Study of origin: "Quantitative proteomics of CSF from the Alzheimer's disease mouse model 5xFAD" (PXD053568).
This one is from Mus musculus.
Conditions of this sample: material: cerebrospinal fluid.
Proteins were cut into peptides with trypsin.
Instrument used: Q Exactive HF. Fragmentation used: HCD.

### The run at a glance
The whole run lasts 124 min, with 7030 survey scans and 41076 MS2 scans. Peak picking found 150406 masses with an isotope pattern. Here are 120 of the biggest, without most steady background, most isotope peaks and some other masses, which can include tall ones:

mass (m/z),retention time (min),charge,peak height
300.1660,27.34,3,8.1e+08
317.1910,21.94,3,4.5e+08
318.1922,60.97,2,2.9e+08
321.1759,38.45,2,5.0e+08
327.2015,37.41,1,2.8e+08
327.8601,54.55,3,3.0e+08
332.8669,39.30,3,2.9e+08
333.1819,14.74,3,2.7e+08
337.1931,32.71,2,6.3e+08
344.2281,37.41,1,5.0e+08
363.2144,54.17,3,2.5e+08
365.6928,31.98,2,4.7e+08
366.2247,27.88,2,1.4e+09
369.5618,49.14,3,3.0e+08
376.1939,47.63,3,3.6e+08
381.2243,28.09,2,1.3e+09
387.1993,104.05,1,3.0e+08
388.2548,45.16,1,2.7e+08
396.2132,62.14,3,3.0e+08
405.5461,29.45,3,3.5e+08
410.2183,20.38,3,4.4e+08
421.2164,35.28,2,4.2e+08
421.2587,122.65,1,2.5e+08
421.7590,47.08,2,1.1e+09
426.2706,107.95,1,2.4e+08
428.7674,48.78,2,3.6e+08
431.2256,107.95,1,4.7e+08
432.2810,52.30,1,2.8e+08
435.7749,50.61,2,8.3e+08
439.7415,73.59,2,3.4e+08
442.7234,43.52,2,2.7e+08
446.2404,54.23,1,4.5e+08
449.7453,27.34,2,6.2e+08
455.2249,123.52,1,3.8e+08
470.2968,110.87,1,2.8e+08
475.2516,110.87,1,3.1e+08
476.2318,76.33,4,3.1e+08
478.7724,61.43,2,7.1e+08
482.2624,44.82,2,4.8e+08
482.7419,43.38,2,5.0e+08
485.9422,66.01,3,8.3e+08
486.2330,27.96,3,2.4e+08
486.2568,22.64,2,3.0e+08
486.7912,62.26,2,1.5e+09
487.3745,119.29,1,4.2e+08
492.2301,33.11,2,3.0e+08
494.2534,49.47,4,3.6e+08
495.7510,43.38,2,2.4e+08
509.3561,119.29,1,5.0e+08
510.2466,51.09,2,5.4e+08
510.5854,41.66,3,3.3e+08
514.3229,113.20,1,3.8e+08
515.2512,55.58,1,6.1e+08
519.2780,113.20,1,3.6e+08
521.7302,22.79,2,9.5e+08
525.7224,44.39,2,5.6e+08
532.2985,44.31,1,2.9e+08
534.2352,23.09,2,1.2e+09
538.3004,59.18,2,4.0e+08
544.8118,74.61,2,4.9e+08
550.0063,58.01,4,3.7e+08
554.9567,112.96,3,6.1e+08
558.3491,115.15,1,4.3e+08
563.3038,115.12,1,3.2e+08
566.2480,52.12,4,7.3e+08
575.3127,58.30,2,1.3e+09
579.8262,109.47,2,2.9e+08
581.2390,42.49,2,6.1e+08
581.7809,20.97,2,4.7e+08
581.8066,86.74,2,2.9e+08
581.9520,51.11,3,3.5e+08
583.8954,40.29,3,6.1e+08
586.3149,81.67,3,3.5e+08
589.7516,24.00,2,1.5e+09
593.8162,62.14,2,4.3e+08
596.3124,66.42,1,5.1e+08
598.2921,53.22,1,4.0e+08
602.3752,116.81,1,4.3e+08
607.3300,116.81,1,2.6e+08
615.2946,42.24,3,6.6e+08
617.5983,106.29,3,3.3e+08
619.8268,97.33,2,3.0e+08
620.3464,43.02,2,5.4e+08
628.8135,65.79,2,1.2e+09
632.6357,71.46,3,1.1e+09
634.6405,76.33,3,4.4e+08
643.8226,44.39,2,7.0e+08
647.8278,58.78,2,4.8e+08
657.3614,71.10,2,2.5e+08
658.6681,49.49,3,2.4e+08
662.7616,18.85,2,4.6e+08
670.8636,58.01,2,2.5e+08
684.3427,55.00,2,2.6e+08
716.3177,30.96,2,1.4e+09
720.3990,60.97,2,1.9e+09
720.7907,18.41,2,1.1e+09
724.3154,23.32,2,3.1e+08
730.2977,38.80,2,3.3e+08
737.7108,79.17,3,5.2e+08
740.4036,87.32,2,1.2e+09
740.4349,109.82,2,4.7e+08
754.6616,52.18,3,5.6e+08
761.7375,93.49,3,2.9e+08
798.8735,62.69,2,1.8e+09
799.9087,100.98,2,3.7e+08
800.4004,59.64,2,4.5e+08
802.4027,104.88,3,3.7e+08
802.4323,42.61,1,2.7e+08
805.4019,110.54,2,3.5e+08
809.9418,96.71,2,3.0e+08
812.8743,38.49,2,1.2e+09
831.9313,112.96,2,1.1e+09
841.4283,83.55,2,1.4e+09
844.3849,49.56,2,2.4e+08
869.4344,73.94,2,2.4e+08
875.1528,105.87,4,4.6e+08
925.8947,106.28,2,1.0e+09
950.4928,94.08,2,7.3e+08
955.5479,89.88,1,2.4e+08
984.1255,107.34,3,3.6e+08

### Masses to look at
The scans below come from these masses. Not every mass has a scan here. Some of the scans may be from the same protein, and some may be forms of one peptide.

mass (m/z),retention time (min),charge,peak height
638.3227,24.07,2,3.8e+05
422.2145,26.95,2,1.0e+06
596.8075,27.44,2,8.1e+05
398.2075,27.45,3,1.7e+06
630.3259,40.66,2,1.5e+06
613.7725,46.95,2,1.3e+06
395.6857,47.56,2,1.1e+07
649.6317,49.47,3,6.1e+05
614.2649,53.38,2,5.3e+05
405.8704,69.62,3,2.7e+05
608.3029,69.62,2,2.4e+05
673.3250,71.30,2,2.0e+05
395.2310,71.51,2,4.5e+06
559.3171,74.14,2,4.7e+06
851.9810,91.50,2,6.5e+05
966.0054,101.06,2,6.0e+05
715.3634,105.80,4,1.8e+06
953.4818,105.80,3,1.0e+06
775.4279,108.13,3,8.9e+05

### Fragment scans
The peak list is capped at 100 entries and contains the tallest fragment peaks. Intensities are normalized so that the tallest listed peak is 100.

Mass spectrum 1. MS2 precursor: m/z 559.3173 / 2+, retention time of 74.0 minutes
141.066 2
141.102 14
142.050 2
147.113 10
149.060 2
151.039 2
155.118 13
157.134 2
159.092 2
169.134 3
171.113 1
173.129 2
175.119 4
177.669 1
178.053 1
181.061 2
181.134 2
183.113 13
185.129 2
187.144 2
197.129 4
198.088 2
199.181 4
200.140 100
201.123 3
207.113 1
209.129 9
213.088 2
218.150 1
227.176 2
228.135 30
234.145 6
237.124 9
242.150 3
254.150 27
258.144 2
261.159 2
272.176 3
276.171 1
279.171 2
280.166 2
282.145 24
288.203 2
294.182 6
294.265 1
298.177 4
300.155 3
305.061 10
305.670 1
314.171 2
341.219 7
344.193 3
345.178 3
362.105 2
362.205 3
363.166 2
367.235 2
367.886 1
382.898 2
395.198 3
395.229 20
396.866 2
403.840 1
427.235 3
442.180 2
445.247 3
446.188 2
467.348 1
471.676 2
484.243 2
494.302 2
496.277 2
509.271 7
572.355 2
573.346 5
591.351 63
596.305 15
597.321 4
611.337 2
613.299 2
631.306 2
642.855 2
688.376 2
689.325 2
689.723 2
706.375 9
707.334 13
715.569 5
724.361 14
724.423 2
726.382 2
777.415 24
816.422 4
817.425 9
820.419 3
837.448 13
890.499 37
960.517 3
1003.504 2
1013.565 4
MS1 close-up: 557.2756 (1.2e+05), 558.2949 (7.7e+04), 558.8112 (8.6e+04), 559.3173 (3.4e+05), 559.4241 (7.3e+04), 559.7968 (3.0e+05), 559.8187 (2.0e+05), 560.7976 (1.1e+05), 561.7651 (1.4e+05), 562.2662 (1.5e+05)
Peaks accounted for: 147.113 is y1 +K | 294.182 is y2 +F | 395.229 is y3 +T | 494.302 is y4 +V | 591.351 is y5 +P | 706.375 is y6 +D | 777.415 is y7 +A | 890.499 is y8 +I | 228.135 is b2 +NI | 341.219 is b3 +I | 276.171 is y2-H2O | 573.346 is y5-H2O | 345.178 is y6-NH3++ | 509.271 is b5-H2O | 200.140 is a2 | 157.134 is internal-IA-CO | 169.134 is internal-PV-CO | 173.129 is internal-VT-CO | 183.113 is internal-VT-H2O | 185.129 is internal-IA | 197.129 is internal-PV | 199.181 is internal-II-CO | 201.123 is internal-VT | 213.088 is internal-DP | 227.176 is internal-II | 280.166 is internal-PVT-H2O | 298.177 is internal-PVT | 300.155 is internal-IAD | 445.247 is internal-PVTF
ID: NIIADPVTFK, probability 99%
Source protein: Neurexin-3 (Nrxn3, Q6P9K9) (or a close relative)

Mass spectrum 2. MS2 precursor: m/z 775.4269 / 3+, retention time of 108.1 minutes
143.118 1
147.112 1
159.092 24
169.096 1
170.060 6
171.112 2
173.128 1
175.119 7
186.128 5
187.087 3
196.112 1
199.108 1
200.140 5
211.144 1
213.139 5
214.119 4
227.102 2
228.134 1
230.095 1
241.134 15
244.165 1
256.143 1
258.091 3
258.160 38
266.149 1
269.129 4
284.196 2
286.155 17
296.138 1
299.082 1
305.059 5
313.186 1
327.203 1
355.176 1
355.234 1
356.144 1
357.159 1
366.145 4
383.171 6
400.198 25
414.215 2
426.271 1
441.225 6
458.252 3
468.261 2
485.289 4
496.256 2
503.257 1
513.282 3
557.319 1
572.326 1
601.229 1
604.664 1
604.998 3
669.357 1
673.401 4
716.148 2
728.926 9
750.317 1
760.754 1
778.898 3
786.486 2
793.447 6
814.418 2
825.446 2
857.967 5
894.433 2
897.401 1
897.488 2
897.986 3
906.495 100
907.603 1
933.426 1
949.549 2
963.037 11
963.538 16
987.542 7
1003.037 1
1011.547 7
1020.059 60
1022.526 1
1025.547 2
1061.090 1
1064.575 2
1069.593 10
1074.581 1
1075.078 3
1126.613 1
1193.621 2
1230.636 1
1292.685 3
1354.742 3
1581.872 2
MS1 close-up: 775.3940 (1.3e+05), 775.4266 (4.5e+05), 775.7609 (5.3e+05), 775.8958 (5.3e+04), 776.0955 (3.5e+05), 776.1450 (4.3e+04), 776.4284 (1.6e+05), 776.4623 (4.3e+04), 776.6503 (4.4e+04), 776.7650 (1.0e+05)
Peaks accounted for: 175.119 is y1 +R | 458.252 is y3 +PW | 557.319 is y4 +V | 987.542 is y8 | 572.326 is y9++ +R | 728.926 is y12++ +SLL | 793.447 is y13++ +E | 857.967 is y14++ +E | 906.495 is y15++ +P | 963.037 is y16++ +L | 1020.059 is y17++ +N | 1069.593 is y18++ +V | 286.155 is b2 +WV | 400.198 is b3 +N | 513.282 is b4 +L | 441.225 is y3-NH3 | 1126.613 is y9-NH3 | 897.488 is y15-H2O++ | 897.986 is y15-NH3++ | 1011.547 is y17-NH3++ | 383.171 is b3-NH3 | 496.256 is b4-NH3 | 258.160 is a2 | 485.289 is a4 | 169.096 is internal-PA | 199.108 is internal-PE-CO | 200.140 is internal-NL-CO | 211.144 is internal-LP | 214.119 is internal-VN | 227.102 is internal-PE | 228.134 is internal-NL | 327.203 is internal-VNL | 356.144 is internal-PEE | 159.092 is immonium W | 963.538 is y16++ isotope
ID: WVNLPEESLLRPAYVVPWR, probability 99%
Source protein: Beta-1,4-glucuronyltransferase 1 (B4gat1, Q8BWP8)

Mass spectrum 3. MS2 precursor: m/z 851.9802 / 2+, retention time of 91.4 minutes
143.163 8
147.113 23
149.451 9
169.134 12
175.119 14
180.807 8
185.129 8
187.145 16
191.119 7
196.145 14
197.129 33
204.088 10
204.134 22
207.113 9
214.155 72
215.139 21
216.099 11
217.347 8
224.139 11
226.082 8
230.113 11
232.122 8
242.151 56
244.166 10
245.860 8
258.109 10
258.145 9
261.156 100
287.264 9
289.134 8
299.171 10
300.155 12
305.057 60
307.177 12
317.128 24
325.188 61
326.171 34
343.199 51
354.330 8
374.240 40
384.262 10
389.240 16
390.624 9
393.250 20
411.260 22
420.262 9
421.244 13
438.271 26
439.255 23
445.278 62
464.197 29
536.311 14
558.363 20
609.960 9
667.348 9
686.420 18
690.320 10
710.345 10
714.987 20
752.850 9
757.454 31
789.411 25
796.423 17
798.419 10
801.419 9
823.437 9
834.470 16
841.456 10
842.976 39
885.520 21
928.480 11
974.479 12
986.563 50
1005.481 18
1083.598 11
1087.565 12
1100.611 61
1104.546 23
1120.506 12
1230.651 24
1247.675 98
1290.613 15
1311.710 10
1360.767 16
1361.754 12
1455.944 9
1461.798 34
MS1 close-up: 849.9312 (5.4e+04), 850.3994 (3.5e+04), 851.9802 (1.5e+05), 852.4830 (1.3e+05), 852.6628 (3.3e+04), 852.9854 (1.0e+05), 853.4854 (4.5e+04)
Peaks accounted for: 147.113 is y1 +K | 204.134 is y2 +G | 261.156 is y3 +G | 374.240 is y4 +I | 445.278 is y5 +A | 558.363 is y6 +I | 686.420 is y7 +Q | 757.454 is y8 +A | 885.520 is y9 +Q | 986.563 is y10 +T | 1100.611 is y11 +N | 1247.675 is y12 +F | 1360.767 is y13 +I | 1461.798 is y14 +T | 242.151 is b2 +QL | 343.199 is b3 +T | 1230.651 is y12-NH3 | 224.139 is b2-H2O | 325.188 is b3-H2O | 326.171 is b3-NH3 | 438.271 is b4-H2O | 439.255 is b4-NH3 | 801.419 is b7-NH3 | 928.480 is b8-H2O | 1311.710 is b12-H2O | 214.155 is a2 | 842.976 is parent-H2O++ | 185.129 is internal-IA | 187.145 is internal-LT-CO | 197.129 is internal-LT-H2O | 215.139 is internal-LT | 216.099 is internal-NT | 230.113 is internal-TQ | 299.171 is internal-AIGG
ID: QLTIFNTQAQIAIGGK, probability 99%
Source protein: Neurexin-3 (Nrxn3, Q6P9K9)

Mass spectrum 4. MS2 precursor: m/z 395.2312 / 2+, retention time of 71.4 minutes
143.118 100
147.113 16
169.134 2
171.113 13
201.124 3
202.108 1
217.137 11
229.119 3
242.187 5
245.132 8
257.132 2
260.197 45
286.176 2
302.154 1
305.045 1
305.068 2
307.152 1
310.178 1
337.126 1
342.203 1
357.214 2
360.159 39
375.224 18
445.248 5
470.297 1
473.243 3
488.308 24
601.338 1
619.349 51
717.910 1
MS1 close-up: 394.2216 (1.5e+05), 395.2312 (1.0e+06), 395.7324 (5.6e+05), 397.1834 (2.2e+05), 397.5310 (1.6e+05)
Peaks accounted for: 147.113 is y1 +K | 260.197 is y2 +L | 375.224 is y3 +D | 488.308 is y4 +L | 619.349 is y5 +M | 310.178 is y5++ | 171.113 is b2 +GL | 302.154 is b3 +M | 242.187 is y2-H2O | 357.214 is y3-H2O | 470.297 is y4-H2O | 601.338 is y5-H2O | 143.118 is a2 | 201.124 is internal-LD-CO | 217.137 is internal-LM-CO | 229.119 is internal-LD | 245.132 is internal-LM | 342.203 is internal-LDL | 360.159 is internal-MLD | 473.243 is internal-LMLD
ID: GLMLDLK, probability 99%
Source protein: Neurexin-3 (Nrxn3, Q6P9K9)

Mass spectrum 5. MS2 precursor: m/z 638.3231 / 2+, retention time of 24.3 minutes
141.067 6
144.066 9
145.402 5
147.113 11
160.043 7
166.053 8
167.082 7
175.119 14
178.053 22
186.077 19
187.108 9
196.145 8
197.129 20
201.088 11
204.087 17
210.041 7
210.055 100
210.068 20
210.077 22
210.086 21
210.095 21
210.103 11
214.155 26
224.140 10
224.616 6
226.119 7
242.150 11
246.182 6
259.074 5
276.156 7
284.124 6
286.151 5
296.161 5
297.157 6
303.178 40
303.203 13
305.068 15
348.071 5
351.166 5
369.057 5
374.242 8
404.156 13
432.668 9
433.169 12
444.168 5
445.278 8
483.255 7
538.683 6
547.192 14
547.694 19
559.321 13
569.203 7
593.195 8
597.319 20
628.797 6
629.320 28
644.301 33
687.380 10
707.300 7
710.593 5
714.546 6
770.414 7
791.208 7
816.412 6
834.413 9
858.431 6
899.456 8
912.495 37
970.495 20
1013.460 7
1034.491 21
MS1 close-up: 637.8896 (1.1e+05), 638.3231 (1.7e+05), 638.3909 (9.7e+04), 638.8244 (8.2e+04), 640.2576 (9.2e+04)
Peaks accounted for: 147.113 is y1 +K | 246.182 is y2 +V | 303.203 is y3 +G | 374.242 is y4 +A | 445.278 is y5 +A | 559.321 is y6 +N | 687.380 is y7 +Q | 834.413 is y8 +M(+15.99) | 1034.491 is y10 +AE | 242.150 is b2 +QL | 770.414 is y8-CH4SO | 899.456 is y9-CH4SO | 970.495 is y10-CH4SO | 224.140 is b2-H2O | 296.161 is b3-NH3 | 214.155 is a2 | 629.320 is parent-H2O++
ID: QLAEM(+15.99)QNAAGVK, probability 99%
Source protein: Neurexin-3 (Nrxn3, Q6P9K9)

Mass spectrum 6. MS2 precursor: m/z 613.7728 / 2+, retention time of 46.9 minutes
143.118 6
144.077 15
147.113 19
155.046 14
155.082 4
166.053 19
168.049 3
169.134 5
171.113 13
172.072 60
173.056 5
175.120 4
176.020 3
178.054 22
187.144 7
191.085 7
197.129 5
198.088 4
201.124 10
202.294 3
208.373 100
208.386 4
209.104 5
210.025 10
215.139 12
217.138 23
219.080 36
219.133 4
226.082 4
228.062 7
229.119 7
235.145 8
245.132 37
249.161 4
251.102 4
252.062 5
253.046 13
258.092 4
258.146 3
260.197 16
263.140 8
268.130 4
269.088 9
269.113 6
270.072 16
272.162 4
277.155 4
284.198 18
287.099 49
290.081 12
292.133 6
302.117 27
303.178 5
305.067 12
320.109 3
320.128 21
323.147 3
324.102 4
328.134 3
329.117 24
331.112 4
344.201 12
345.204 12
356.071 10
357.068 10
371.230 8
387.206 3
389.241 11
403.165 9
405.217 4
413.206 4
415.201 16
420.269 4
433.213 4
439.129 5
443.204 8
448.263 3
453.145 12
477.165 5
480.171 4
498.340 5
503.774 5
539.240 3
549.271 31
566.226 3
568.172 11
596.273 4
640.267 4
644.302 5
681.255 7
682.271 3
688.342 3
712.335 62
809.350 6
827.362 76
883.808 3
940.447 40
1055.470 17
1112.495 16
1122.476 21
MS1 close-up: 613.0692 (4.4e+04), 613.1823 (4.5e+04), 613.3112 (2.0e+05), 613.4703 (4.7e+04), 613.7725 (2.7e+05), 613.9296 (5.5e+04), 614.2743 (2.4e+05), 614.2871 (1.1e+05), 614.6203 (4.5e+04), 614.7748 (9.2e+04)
Peaks accounted for: 147.113 is y1 +K | 260.197 is y2 +L | 389.241 is y3 +E | 549.271 is y4 +C(+57.02) | 712.335 is y5 +Y | 827.362 is y6 +D | 940.447 is y7 +I | 1055.470 is y8 +D | 1112.495 is y9 +G | 172.072 is b2 +NG | 287.099 is b3 +D | 371.230 is y3-H2O | 809.350 is y6-H2O | 155.046 is b2-NH3 | 269.088 is b3-H2O | 270.072 is b3-NH3 | 144.077 is a2 | 403.165 is internal-C(+57.02)EL | 439.129 is internal-DYC(+57.02) | 453.145 is internal-YC(+57.02)E | 566.226 is internal-YC(+57.02)EL | 568.172 is internal-DYC(+57.02)E
ID: NGDIDYC(+57.02)ELK, probability 99%
Source protein: Neurexin-3 (Nrxn3, Q6P9K9)

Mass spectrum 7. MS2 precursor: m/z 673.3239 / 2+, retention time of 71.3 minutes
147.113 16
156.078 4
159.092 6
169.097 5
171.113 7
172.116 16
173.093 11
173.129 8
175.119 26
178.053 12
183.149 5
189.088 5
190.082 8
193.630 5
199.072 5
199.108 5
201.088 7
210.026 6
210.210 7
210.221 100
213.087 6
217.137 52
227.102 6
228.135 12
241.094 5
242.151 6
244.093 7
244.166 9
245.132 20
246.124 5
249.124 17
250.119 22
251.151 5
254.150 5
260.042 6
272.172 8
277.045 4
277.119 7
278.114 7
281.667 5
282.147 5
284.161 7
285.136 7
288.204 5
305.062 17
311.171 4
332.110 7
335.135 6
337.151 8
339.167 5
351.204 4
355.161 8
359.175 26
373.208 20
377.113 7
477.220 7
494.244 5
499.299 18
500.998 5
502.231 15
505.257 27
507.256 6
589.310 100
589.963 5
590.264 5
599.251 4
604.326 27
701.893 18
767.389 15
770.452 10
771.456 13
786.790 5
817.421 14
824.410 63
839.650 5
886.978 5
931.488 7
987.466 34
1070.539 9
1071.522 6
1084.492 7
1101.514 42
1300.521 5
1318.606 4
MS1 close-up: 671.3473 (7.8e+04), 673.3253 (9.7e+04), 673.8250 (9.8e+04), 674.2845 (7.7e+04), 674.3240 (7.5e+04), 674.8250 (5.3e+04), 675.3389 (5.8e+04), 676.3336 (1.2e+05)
Peaks accounted for: 175.119 is y1 +R | 288.204 is y2 +I | 505.257 is y4 +GC(+57.02) | 604.326 is y5 +V | 767.389 is y6 +Y | 824.410 is y7 +G | 987.466 is y8 +Y | 494.244 is y8++ | 1101.514 is y9 +N | 245.132 is b2 +ML | 359.175 is b3 +N | 1084.492 is y9-NH3 | 217.137 is a2 | 335.135 is internal-NYG
ID: MLNYGYVGC(+57.02)IR, probability 99%
Source protein: Neurexin-3 (Nrxn3, Q6P9K9)

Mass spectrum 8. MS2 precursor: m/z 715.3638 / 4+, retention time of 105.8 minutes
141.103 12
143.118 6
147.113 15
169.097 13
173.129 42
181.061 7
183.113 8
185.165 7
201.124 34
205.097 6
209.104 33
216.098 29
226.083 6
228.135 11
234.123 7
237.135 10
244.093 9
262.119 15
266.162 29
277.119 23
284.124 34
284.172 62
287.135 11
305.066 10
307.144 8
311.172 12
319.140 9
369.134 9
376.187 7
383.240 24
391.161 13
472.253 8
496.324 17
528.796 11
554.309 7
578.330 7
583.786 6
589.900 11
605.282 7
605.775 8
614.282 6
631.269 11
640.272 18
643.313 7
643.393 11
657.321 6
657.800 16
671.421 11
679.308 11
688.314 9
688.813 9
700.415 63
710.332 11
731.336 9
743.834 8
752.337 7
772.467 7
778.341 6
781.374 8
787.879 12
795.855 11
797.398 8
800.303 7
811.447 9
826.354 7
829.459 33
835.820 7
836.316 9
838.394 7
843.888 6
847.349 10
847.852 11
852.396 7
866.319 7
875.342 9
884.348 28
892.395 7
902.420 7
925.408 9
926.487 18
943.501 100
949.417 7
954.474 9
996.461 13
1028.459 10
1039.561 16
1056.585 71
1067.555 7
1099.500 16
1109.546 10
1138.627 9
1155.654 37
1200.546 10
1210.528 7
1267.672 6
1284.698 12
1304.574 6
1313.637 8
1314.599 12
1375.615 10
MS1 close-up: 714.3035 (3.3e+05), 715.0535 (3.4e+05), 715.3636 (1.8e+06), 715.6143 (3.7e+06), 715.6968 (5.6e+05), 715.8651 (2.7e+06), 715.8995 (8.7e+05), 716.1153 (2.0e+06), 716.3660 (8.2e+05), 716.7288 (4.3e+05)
Peaks accounted for: 147.113 is y1 +K | 284.172 is y2 +H | 383.240 is y3 +V | 496.324 is y4 +L | 643.393 is y5 +F | 700.415 is y6 +G | 829.459 is y7 +E | 943.501 is y8 +N | 472.253 is y8++ | 1056.585 is y9 +L | 528.796 is y9++ | 1155.654 is y10 +V | 578.330 is y10++ | 1284.698 is y11 +E | 201.124 is b2 +IS | 1109.546 is b10 | 583.786 is b11++ +G | 1313.637 is b12 +F | 657.321 is b12++ | 787.879 is b14++ +NF | 852.396 is b15++ +E | 266.162 is y2-H2O | 811.447 is y7-H2O | 1039.561 is y9-NH3 | 1138.627 is y10-NH3 | 1267.672 is y11-NH3 | 183.113 is b2-H2O | 311.172 is b3-H2O | 843.888 is b15-NH3++ | 173.129 is a2 | 205.097 is internal-GF | 216.098 is internal-SQ | 226.083 is internal-NE-H2O | 228.135 is internal-LN | 234.123 is internal-FN-CO | 237.135 is internal-HV | 244.093 is internal-NE | 262.119 is internal-FN | 277.119 is internal-FE | 287.135 is internal-SQA | 319.140 is internal-GFN | 376.187 is internal-FEV | 391.161 is internal-NFE
ID: ISQAC(+57.02)ELHVAGFNFEVLNEGFLVHK, probability 99%
Source protein: Beta-1,4-glucuronyltransferase 1 (B4gat1, Q8BWP8)

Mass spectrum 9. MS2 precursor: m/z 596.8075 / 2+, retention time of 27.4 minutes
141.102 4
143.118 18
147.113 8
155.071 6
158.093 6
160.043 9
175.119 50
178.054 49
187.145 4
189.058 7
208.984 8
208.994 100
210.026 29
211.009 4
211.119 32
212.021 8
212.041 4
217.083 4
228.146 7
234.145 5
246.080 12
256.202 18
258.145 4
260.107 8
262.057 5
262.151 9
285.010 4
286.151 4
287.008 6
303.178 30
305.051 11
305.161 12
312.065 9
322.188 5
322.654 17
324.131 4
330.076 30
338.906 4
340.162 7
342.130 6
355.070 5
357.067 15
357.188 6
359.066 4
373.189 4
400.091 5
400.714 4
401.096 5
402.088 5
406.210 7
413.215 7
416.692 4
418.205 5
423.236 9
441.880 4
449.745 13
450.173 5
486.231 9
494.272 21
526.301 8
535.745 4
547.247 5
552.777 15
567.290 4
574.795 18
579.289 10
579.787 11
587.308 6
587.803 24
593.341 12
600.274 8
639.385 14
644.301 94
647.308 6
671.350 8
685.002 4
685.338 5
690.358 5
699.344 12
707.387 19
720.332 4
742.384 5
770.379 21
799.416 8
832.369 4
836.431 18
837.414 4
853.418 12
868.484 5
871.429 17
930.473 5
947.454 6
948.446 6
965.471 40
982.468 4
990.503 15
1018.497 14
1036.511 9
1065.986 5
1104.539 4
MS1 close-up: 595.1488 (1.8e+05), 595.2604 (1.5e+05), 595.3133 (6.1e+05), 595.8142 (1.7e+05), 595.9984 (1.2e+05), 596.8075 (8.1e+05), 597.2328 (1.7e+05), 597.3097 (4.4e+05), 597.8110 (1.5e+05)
Peaks accounted for: 175.119 is y1 +R | 322.188 is y2 +F | 423.236 is y3 +T | 494.272 is y4 +A | 593.341 is y5 +V | 707.387 is y6 +N | 836.431 is y7 +E | 965.471 is y8 +E | 228.146 is b2 +AR | 357.188 is b3 +E | 486.231 is b4 +E | 600.274 is b5 +N | 699.344 is b6 +V | 770.379 is b7 +A | 871.429 is b8 +T | 1018.497 is b9 +F | 158.093 is y1-NH3 | 305.161 is y2-NH3 | 406.210 is y3-NH3 | 690.358 is y6-NH3 | 947.454 is y8-H2O | 948.446 is y8-NH3 | 1104.539 is y9-NH3 | 552.777 is y9-NH3++ | 211.119 is b2-NH3 | 340.162 is b3-NH3 | 853.418 is b8-H2O | 671.350 is a6 | 742.384 is a7 | 990.503 is a9 | 587.803 is parent-H2O++
ID: AREENVATFR, probability 99%
Source protein: Neurexin-3 (Nrxn3, Q6P9K9)

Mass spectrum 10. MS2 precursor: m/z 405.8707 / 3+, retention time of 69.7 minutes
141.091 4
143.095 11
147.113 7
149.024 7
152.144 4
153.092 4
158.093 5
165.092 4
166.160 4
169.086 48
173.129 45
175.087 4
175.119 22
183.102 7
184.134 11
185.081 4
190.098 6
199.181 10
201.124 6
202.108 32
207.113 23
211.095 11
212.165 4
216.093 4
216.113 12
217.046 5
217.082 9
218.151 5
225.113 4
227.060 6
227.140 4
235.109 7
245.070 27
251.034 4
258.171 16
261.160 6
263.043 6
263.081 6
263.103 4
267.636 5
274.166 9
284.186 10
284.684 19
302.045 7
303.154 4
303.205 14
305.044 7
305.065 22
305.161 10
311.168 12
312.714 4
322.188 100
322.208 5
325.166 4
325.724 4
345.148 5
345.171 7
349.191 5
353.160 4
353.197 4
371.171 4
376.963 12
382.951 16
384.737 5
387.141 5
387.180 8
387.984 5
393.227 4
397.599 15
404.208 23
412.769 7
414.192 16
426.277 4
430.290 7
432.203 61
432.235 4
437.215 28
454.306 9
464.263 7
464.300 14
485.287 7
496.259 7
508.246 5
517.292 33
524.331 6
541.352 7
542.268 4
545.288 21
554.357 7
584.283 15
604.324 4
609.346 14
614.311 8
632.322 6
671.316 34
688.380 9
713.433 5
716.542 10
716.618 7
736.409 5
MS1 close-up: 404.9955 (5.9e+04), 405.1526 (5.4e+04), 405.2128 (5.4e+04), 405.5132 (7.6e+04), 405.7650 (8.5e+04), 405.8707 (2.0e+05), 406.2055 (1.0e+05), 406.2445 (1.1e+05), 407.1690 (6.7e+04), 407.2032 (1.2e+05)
Peaks accounted for: 175.119 is y1 +R | 322.188 is y2 +F | 437.215 is y3 +D | 584.283 is y4 +F | 671.316 is y5 +S | 345.171 is b3 +RMG | 432.203 is b4 +S | 545.288 is b5 +I | 632.322 is b6 +S | 158.093 is y1-NH3 | 305.161 is y2-NH3 | 414.192 is b4-H2O | 614.311 is b6-H2O | 404.208 is a4 | 517.292 is a5 | 604.324 is a6
ID: RMGSISFDFR, probability 99%
Source protein: Neurexin-3 (Nrxn3, Q6P9K9)

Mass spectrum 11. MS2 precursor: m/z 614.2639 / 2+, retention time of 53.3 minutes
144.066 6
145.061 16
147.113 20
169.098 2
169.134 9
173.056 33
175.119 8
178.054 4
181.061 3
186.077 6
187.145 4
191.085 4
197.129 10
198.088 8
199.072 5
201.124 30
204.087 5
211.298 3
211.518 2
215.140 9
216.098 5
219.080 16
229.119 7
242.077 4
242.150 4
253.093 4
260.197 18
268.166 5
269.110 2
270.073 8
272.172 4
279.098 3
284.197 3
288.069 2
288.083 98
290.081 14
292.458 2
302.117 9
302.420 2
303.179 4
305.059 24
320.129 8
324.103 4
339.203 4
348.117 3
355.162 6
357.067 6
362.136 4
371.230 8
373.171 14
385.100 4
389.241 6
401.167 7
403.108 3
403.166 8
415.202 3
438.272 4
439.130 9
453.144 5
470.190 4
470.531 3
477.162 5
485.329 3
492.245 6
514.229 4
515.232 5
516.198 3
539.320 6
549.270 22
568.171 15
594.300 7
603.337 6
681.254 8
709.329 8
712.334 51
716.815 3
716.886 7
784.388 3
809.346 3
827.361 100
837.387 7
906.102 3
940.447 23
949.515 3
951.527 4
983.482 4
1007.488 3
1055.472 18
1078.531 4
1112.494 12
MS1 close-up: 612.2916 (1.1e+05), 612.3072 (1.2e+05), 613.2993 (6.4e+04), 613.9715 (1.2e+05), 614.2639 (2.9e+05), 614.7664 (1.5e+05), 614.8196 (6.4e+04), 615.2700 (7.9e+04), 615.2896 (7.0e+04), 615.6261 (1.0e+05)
Compared with scan 6, this peptide measures about 0.98 Da heavier. Recurring here: scan 6's y2, y3, y4, y5, y6, y7, y8 and y9. Shifted by that mass: that scan's b2 to 173.056, b3 to 288.083.
Peaks accounted for: 147.113 is y1 +K | 260.197 is y2 +L | 389.241 is y3 +E | 549.270 is y4 +C(+57.02) | 712.334 is y5 +Y | 827.361 is y6 +D | 940.447 is y7 +I | 1055.472 is y8 +D | 1112.494 is y9 +G | 173.056 is b2 +N(+0.98)G | 288.083 is b3 +D | 401.167 is b4 +I | 516.198 is b5 +D | 371.230 is y3-H2O | 809.346 is y6-H2O | 270.073 is b3-H2O | 145.061 is a2 | 373.171 is a4 | 201.124 is internal-DI-CO | 229.119 is internal-DI | 279.098 is internal-DY | 290.081 is internal-C(+57.02)E | 324.103 is internal-YC(+57.02) | 403.166 is internal-C(+57.02)EL | 439.130 is internal-DYC(+57.02) | 453.144 is internal-YC(+57.02)E | 568.171 is internal-DYC(+57.02)E
ID: N(+0.98)GDIDYC(+57.02)ELK, probability 99%
Source protein: Neurexin-3 (Nrxn3, Q6P9K9)

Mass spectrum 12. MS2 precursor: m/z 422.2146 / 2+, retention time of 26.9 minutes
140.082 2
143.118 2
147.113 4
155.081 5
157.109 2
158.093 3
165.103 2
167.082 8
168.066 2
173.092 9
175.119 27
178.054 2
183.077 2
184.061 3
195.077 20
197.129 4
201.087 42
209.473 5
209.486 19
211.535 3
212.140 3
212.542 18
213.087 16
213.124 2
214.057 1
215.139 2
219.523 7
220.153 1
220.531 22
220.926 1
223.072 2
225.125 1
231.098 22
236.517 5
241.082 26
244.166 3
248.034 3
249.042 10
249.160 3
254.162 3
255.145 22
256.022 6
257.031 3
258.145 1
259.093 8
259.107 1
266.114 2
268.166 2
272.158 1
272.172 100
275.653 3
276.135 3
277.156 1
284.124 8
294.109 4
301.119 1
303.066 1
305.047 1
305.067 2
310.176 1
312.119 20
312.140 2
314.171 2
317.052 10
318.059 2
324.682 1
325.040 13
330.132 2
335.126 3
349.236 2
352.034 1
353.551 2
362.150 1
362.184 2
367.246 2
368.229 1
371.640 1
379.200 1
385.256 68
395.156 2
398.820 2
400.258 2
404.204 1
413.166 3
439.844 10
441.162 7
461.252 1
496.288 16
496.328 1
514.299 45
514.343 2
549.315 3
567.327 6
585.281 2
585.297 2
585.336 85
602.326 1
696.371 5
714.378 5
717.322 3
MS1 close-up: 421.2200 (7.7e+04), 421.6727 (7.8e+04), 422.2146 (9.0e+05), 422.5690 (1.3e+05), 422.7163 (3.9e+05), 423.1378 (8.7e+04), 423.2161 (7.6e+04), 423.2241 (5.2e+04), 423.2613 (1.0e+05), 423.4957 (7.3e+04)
Peaks accounted for: 175.119 is y1 +R | 272.172 is y2 +P | 385.256 is y3 +I | 514.299 is y4 +E | 585.336 is y5 +A | 714.378 is y6 +E | 259.093 is b2 +EE | 330.132 is b3 +A | 157.109 is y1-H2O | 158.093 is y1-NH3 | 254.162 is y2-H2O | 255.145 is y2-NH3 | 367.246 is y3-H2O | 368.229 is y3-NH3 | 496.288 is y4-H2O | 567.327 is y5-H2O | 696.371 is y6-H2O | 241.082 is b2-H2O | 312.119 is b3-H2O | 441.162 is b4-H2O | 231.098 is a2 | 173.092 is internal-EA-CO | 183.077 is internal-EA-H2O | 201.087 is internal-EA | 314.171 is internal-AEI
ID: EEAEIPR, probability 99%
Source protein: Platelet-derived growth factor subunit A (Pdgfa, P20033)

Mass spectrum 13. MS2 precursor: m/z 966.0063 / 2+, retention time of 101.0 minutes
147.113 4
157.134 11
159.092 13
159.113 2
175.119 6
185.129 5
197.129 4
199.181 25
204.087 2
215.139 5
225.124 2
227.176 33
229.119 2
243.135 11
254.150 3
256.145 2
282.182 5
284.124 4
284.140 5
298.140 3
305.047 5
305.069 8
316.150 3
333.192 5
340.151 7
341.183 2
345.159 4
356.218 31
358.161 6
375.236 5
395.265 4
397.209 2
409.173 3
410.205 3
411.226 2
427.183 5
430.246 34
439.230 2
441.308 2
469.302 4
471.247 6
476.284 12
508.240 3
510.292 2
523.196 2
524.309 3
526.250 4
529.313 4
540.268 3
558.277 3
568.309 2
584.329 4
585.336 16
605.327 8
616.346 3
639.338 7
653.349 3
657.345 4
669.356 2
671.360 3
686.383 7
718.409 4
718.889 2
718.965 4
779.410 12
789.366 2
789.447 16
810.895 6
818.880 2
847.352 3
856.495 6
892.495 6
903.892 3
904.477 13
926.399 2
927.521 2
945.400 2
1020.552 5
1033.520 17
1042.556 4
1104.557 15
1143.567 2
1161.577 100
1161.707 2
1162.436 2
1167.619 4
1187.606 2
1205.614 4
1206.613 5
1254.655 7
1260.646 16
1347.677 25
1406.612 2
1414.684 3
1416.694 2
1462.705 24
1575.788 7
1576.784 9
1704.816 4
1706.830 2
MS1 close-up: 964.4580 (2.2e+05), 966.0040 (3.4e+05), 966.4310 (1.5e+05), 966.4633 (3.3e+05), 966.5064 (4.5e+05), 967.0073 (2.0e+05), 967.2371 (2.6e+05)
Peaks accounted for: 175.119 is y1 +R | 375.236 is y3 +SL | 476.284 is y4 +T | 605.327 is y5 +E | 718.409 is y6 +L | 789.447 is y7 +A | 904.477 is y8 +D | 1033.520 is y9 +E | 1104.557 is y10 +A | 1161.577 is y11 +G | 1260.646 is y12 +V | 1347.677 is y13 +S | 1462.705 is y14 +D | 1575.788 is y15 +I | 227.176 is b2 +LL | 356.218 is b3 +E | 469.302 is b4 +I | 584.329 is b5 +D | 671.360 is b6 +S | 1143.567 is y11-H2O | 653.349 is b6-H2O | 199.181 is a2 | 441.308 is a4 | 157.134 is internal-AL-CO | 185.129 is internal-AL | 215.139 is internal-LE-CO | 225.124 is internal-LE-H2O | 229.119 is internal-ID | 243.135 is internal-LE | 298.140 is internal-IDS-H2O | 316.150 is internal-IDS | 340.151 is internal-EID-H2O | 358.161 is internal-EID | 471.247 is internal-LEID | 1576.784 is y15 isotope
ID: LLEIDSVGAEDALETSLR, probability 99%
Source protein: Platelet-derived growth factor subunit A (Pdgfa, P20033)

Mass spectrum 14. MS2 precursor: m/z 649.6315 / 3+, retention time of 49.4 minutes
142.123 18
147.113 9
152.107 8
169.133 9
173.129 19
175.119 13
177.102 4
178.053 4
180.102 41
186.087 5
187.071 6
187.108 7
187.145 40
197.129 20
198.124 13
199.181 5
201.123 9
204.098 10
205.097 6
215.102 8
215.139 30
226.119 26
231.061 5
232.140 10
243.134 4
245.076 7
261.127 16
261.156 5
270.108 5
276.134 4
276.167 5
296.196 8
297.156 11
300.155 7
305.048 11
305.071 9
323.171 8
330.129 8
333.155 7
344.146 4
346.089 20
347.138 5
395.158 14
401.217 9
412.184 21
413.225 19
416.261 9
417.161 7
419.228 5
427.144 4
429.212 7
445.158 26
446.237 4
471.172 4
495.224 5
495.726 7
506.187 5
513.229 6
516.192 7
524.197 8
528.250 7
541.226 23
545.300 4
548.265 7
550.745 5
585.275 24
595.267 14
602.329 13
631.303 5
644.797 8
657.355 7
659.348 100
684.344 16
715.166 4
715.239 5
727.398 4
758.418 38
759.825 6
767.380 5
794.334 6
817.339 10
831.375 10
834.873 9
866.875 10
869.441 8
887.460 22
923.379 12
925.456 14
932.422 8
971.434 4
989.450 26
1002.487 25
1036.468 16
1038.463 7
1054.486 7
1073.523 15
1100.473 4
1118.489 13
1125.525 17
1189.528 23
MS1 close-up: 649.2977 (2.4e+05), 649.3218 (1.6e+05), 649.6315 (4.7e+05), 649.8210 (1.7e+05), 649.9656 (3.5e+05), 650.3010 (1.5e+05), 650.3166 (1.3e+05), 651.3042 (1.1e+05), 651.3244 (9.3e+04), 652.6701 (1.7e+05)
Peaks accounted for: 175.119 is y1 +R | 276.167 is y2 +T | 413.225 is y3 +H | 528.250 is y4 +D | 585.275 is y5 +G | 684.344 is y6 +V | 831.375 is y7 +M(+15.99) | 932.422 is y8 +T | 989.450 is y9 +G | 495.224 is y9++ | 1118.489 is y10 +E | 1189.528 is y11 +A | 595.267 is y11++ | 644.797 is y12++ +V | 759.825 is y14++ +DD | 817.339 is y15++ +D | 866.875 is y16++ +V | 215.139 is b2 +LT | 767.380 is y7-CH4SO | 971.434 is y9-H2O | 1054.486 is y10-CH4SO | 1100.473 is y10-H2O | 550.745 is y10-H2O++ | 1125.525 is y11-CH4SO | 834.873 is y16-CH4SO++ | 197.129 is b2-H2O | 296.196 is b3-H2O | 187.145 is a2 | 300.155 is internal-VAE | 330.129 is internal-VDD | 346.089 is internal-DDD | 445.158 is internal-VDDD
ID: LTVDDDVAEGTM(+15.99)VGDHTR, probability 99%
Source protein: Neurexin-3 (Nrxn3, Q6P9K9)

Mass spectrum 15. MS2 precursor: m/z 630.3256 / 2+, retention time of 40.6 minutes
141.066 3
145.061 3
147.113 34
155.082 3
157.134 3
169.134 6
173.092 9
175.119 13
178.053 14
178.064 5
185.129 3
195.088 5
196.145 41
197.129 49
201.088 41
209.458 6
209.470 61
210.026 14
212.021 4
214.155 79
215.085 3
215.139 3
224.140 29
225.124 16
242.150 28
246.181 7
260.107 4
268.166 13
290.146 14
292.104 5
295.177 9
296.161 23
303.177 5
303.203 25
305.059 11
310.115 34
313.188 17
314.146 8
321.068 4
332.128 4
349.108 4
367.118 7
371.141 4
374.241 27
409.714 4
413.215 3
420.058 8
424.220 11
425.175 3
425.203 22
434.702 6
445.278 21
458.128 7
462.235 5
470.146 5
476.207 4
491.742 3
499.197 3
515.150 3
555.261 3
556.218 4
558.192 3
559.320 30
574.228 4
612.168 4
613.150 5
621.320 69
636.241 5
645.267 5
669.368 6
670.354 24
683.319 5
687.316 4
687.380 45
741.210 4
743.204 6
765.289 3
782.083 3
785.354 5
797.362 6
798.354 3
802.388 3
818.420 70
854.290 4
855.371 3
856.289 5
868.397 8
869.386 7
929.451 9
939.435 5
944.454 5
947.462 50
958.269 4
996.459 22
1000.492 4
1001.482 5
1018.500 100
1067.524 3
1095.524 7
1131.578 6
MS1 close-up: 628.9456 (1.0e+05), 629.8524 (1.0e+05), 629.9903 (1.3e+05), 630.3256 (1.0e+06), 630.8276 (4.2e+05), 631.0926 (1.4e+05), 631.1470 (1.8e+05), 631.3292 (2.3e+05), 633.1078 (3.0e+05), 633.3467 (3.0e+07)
Relative to scan 5, the neutral mass is about 15.99 Da lighter. Shared peaks include scan 5's b2, y1, y2, y3, y4, y5, y6 and y7. Shifted by that mass: scan 5's y8 to 818.420, y10 to 1018.500.
Peaks accounted for: 147.113 is y1 +K | 246.181 is y2 +V | 303.203 is y3 +G | 374.241 is y4 +A | 445.278 is y5 +A | 559.320 is y6 +N | 687.380 is y7 +Q | 818.420 is y8 +M | 409.714 is y8++ | 947.462 is y9 +E | 1018.500 is y10 +A | 1131.578 is y11 +L | 242.150 is b2 +QL | 313.188 is b3 +A | 670.354 is y7-NH3 | 929.451 is y9-H2O | 1000.492 is y10-H2O | 1001.482 is y10-NH3 | 224.140 is b2-H2O | 225.124 is b2-NH3 | 295.177 is b3-H2O | 296.161 is b3-NH3 | 424.220 is b4-H2O | 425.203 is b4-NH3 | 555.261 is b5-H2O | 683.319 is b6-H2O | 797.362 is b7-H2O | 798.354 is b7-NH3 | 868.397 is b8-H2O | 869.386 is b8-NH3 | 939.435 is b9-H2O | 996.459 is b10-H2O | 1095.524 is b11-H2O | 214.155 is a2 | 621.320 is parent-H2O++ | 157.134 is internal-LA-CO | 173.092 is internal-AE-CO | 185.129 is internal-LA | 201.088 is internal-AE | 260.107 is internal-MQ | 314.146 is internal-QNA | 332.128 is internal-AEM
ID: QLAEMQNAAGVK, probability 99%
Source protein: Neurexin-3 (Nrxn3, Q6P9K9)

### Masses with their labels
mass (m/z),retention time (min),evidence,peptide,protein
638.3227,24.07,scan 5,QLAEM(+15.99)QNAAGVK,Nrxn3
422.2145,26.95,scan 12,EEAEIPR,Pdgfa
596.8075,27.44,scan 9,AREENVATFR,Nrxn3
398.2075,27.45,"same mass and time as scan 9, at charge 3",AREENVATFR,Nrxn3
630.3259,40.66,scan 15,QLAEMQNAAGVK,Nrxn3
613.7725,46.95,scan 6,NGDIDYC(+57.02)ELK,Nrxn3
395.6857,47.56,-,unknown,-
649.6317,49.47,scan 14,LTVDDDVAEGTM(+15.99)VGDHTR,Nrxn3
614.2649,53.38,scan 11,N(+0.98)GDIDYC(+57.02)ELK,Nrxn3
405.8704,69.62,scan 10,RMGSISFDFR,Nrxn3
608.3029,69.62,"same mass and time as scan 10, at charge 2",RMGSISFDFR,Nrxn3
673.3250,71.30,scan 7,MLNYGYVGC(+57.02)IR,Nrxn3
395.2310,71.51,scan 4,GLMLDLK,Nrxn3
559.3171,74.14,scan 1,NIIADPVTFK,Nrxn3 (or a close relative)
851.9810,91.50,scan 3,QLTIFNTQAQIAIGGK,Nrxn3
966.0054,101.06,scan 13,LLEIDSVGAEDALETSLR,Pdgfa
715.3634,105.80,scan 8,ISQAC(+57.02)ELHVAGFNFEVLNEGFLVHK,B4gat1
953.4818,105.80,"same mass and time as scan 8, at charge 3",ISQAC(+57.02)ELHVAGFNFEVLNEGFLVHK,B4gat1
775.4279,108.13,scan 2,WVNLPEESLLRPAYVVPWR,B4gat1

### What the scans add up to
- Scans 1, 3, 4, 5, 6, 7, 9, 10, 11, 14 and 15: 9 peptides of Neurexin-3 (Nrxn3, Q6P9K9). These scans cover residues 174-180, 253-262, 467-476, 602-612, 625-636, 790-807, 851-860, 867-876 and 1238-1253 of its 1571 residues. 1 of the peptides could also come from a close relative.
- Scans 2 and 8: 2 peptides of Beta-1,4-glucuronyltransferase 1 (B4gat1, Q8BWP8). These scans cover residues 304-322 and 350-374 of its 415 residues.
- Scans 12 and 13: 2 peptides of Platelet-derived growth factor subunit A (Pdgfa, P20033). These scans cover residues 21-27 and 47-64 of its 211 residues.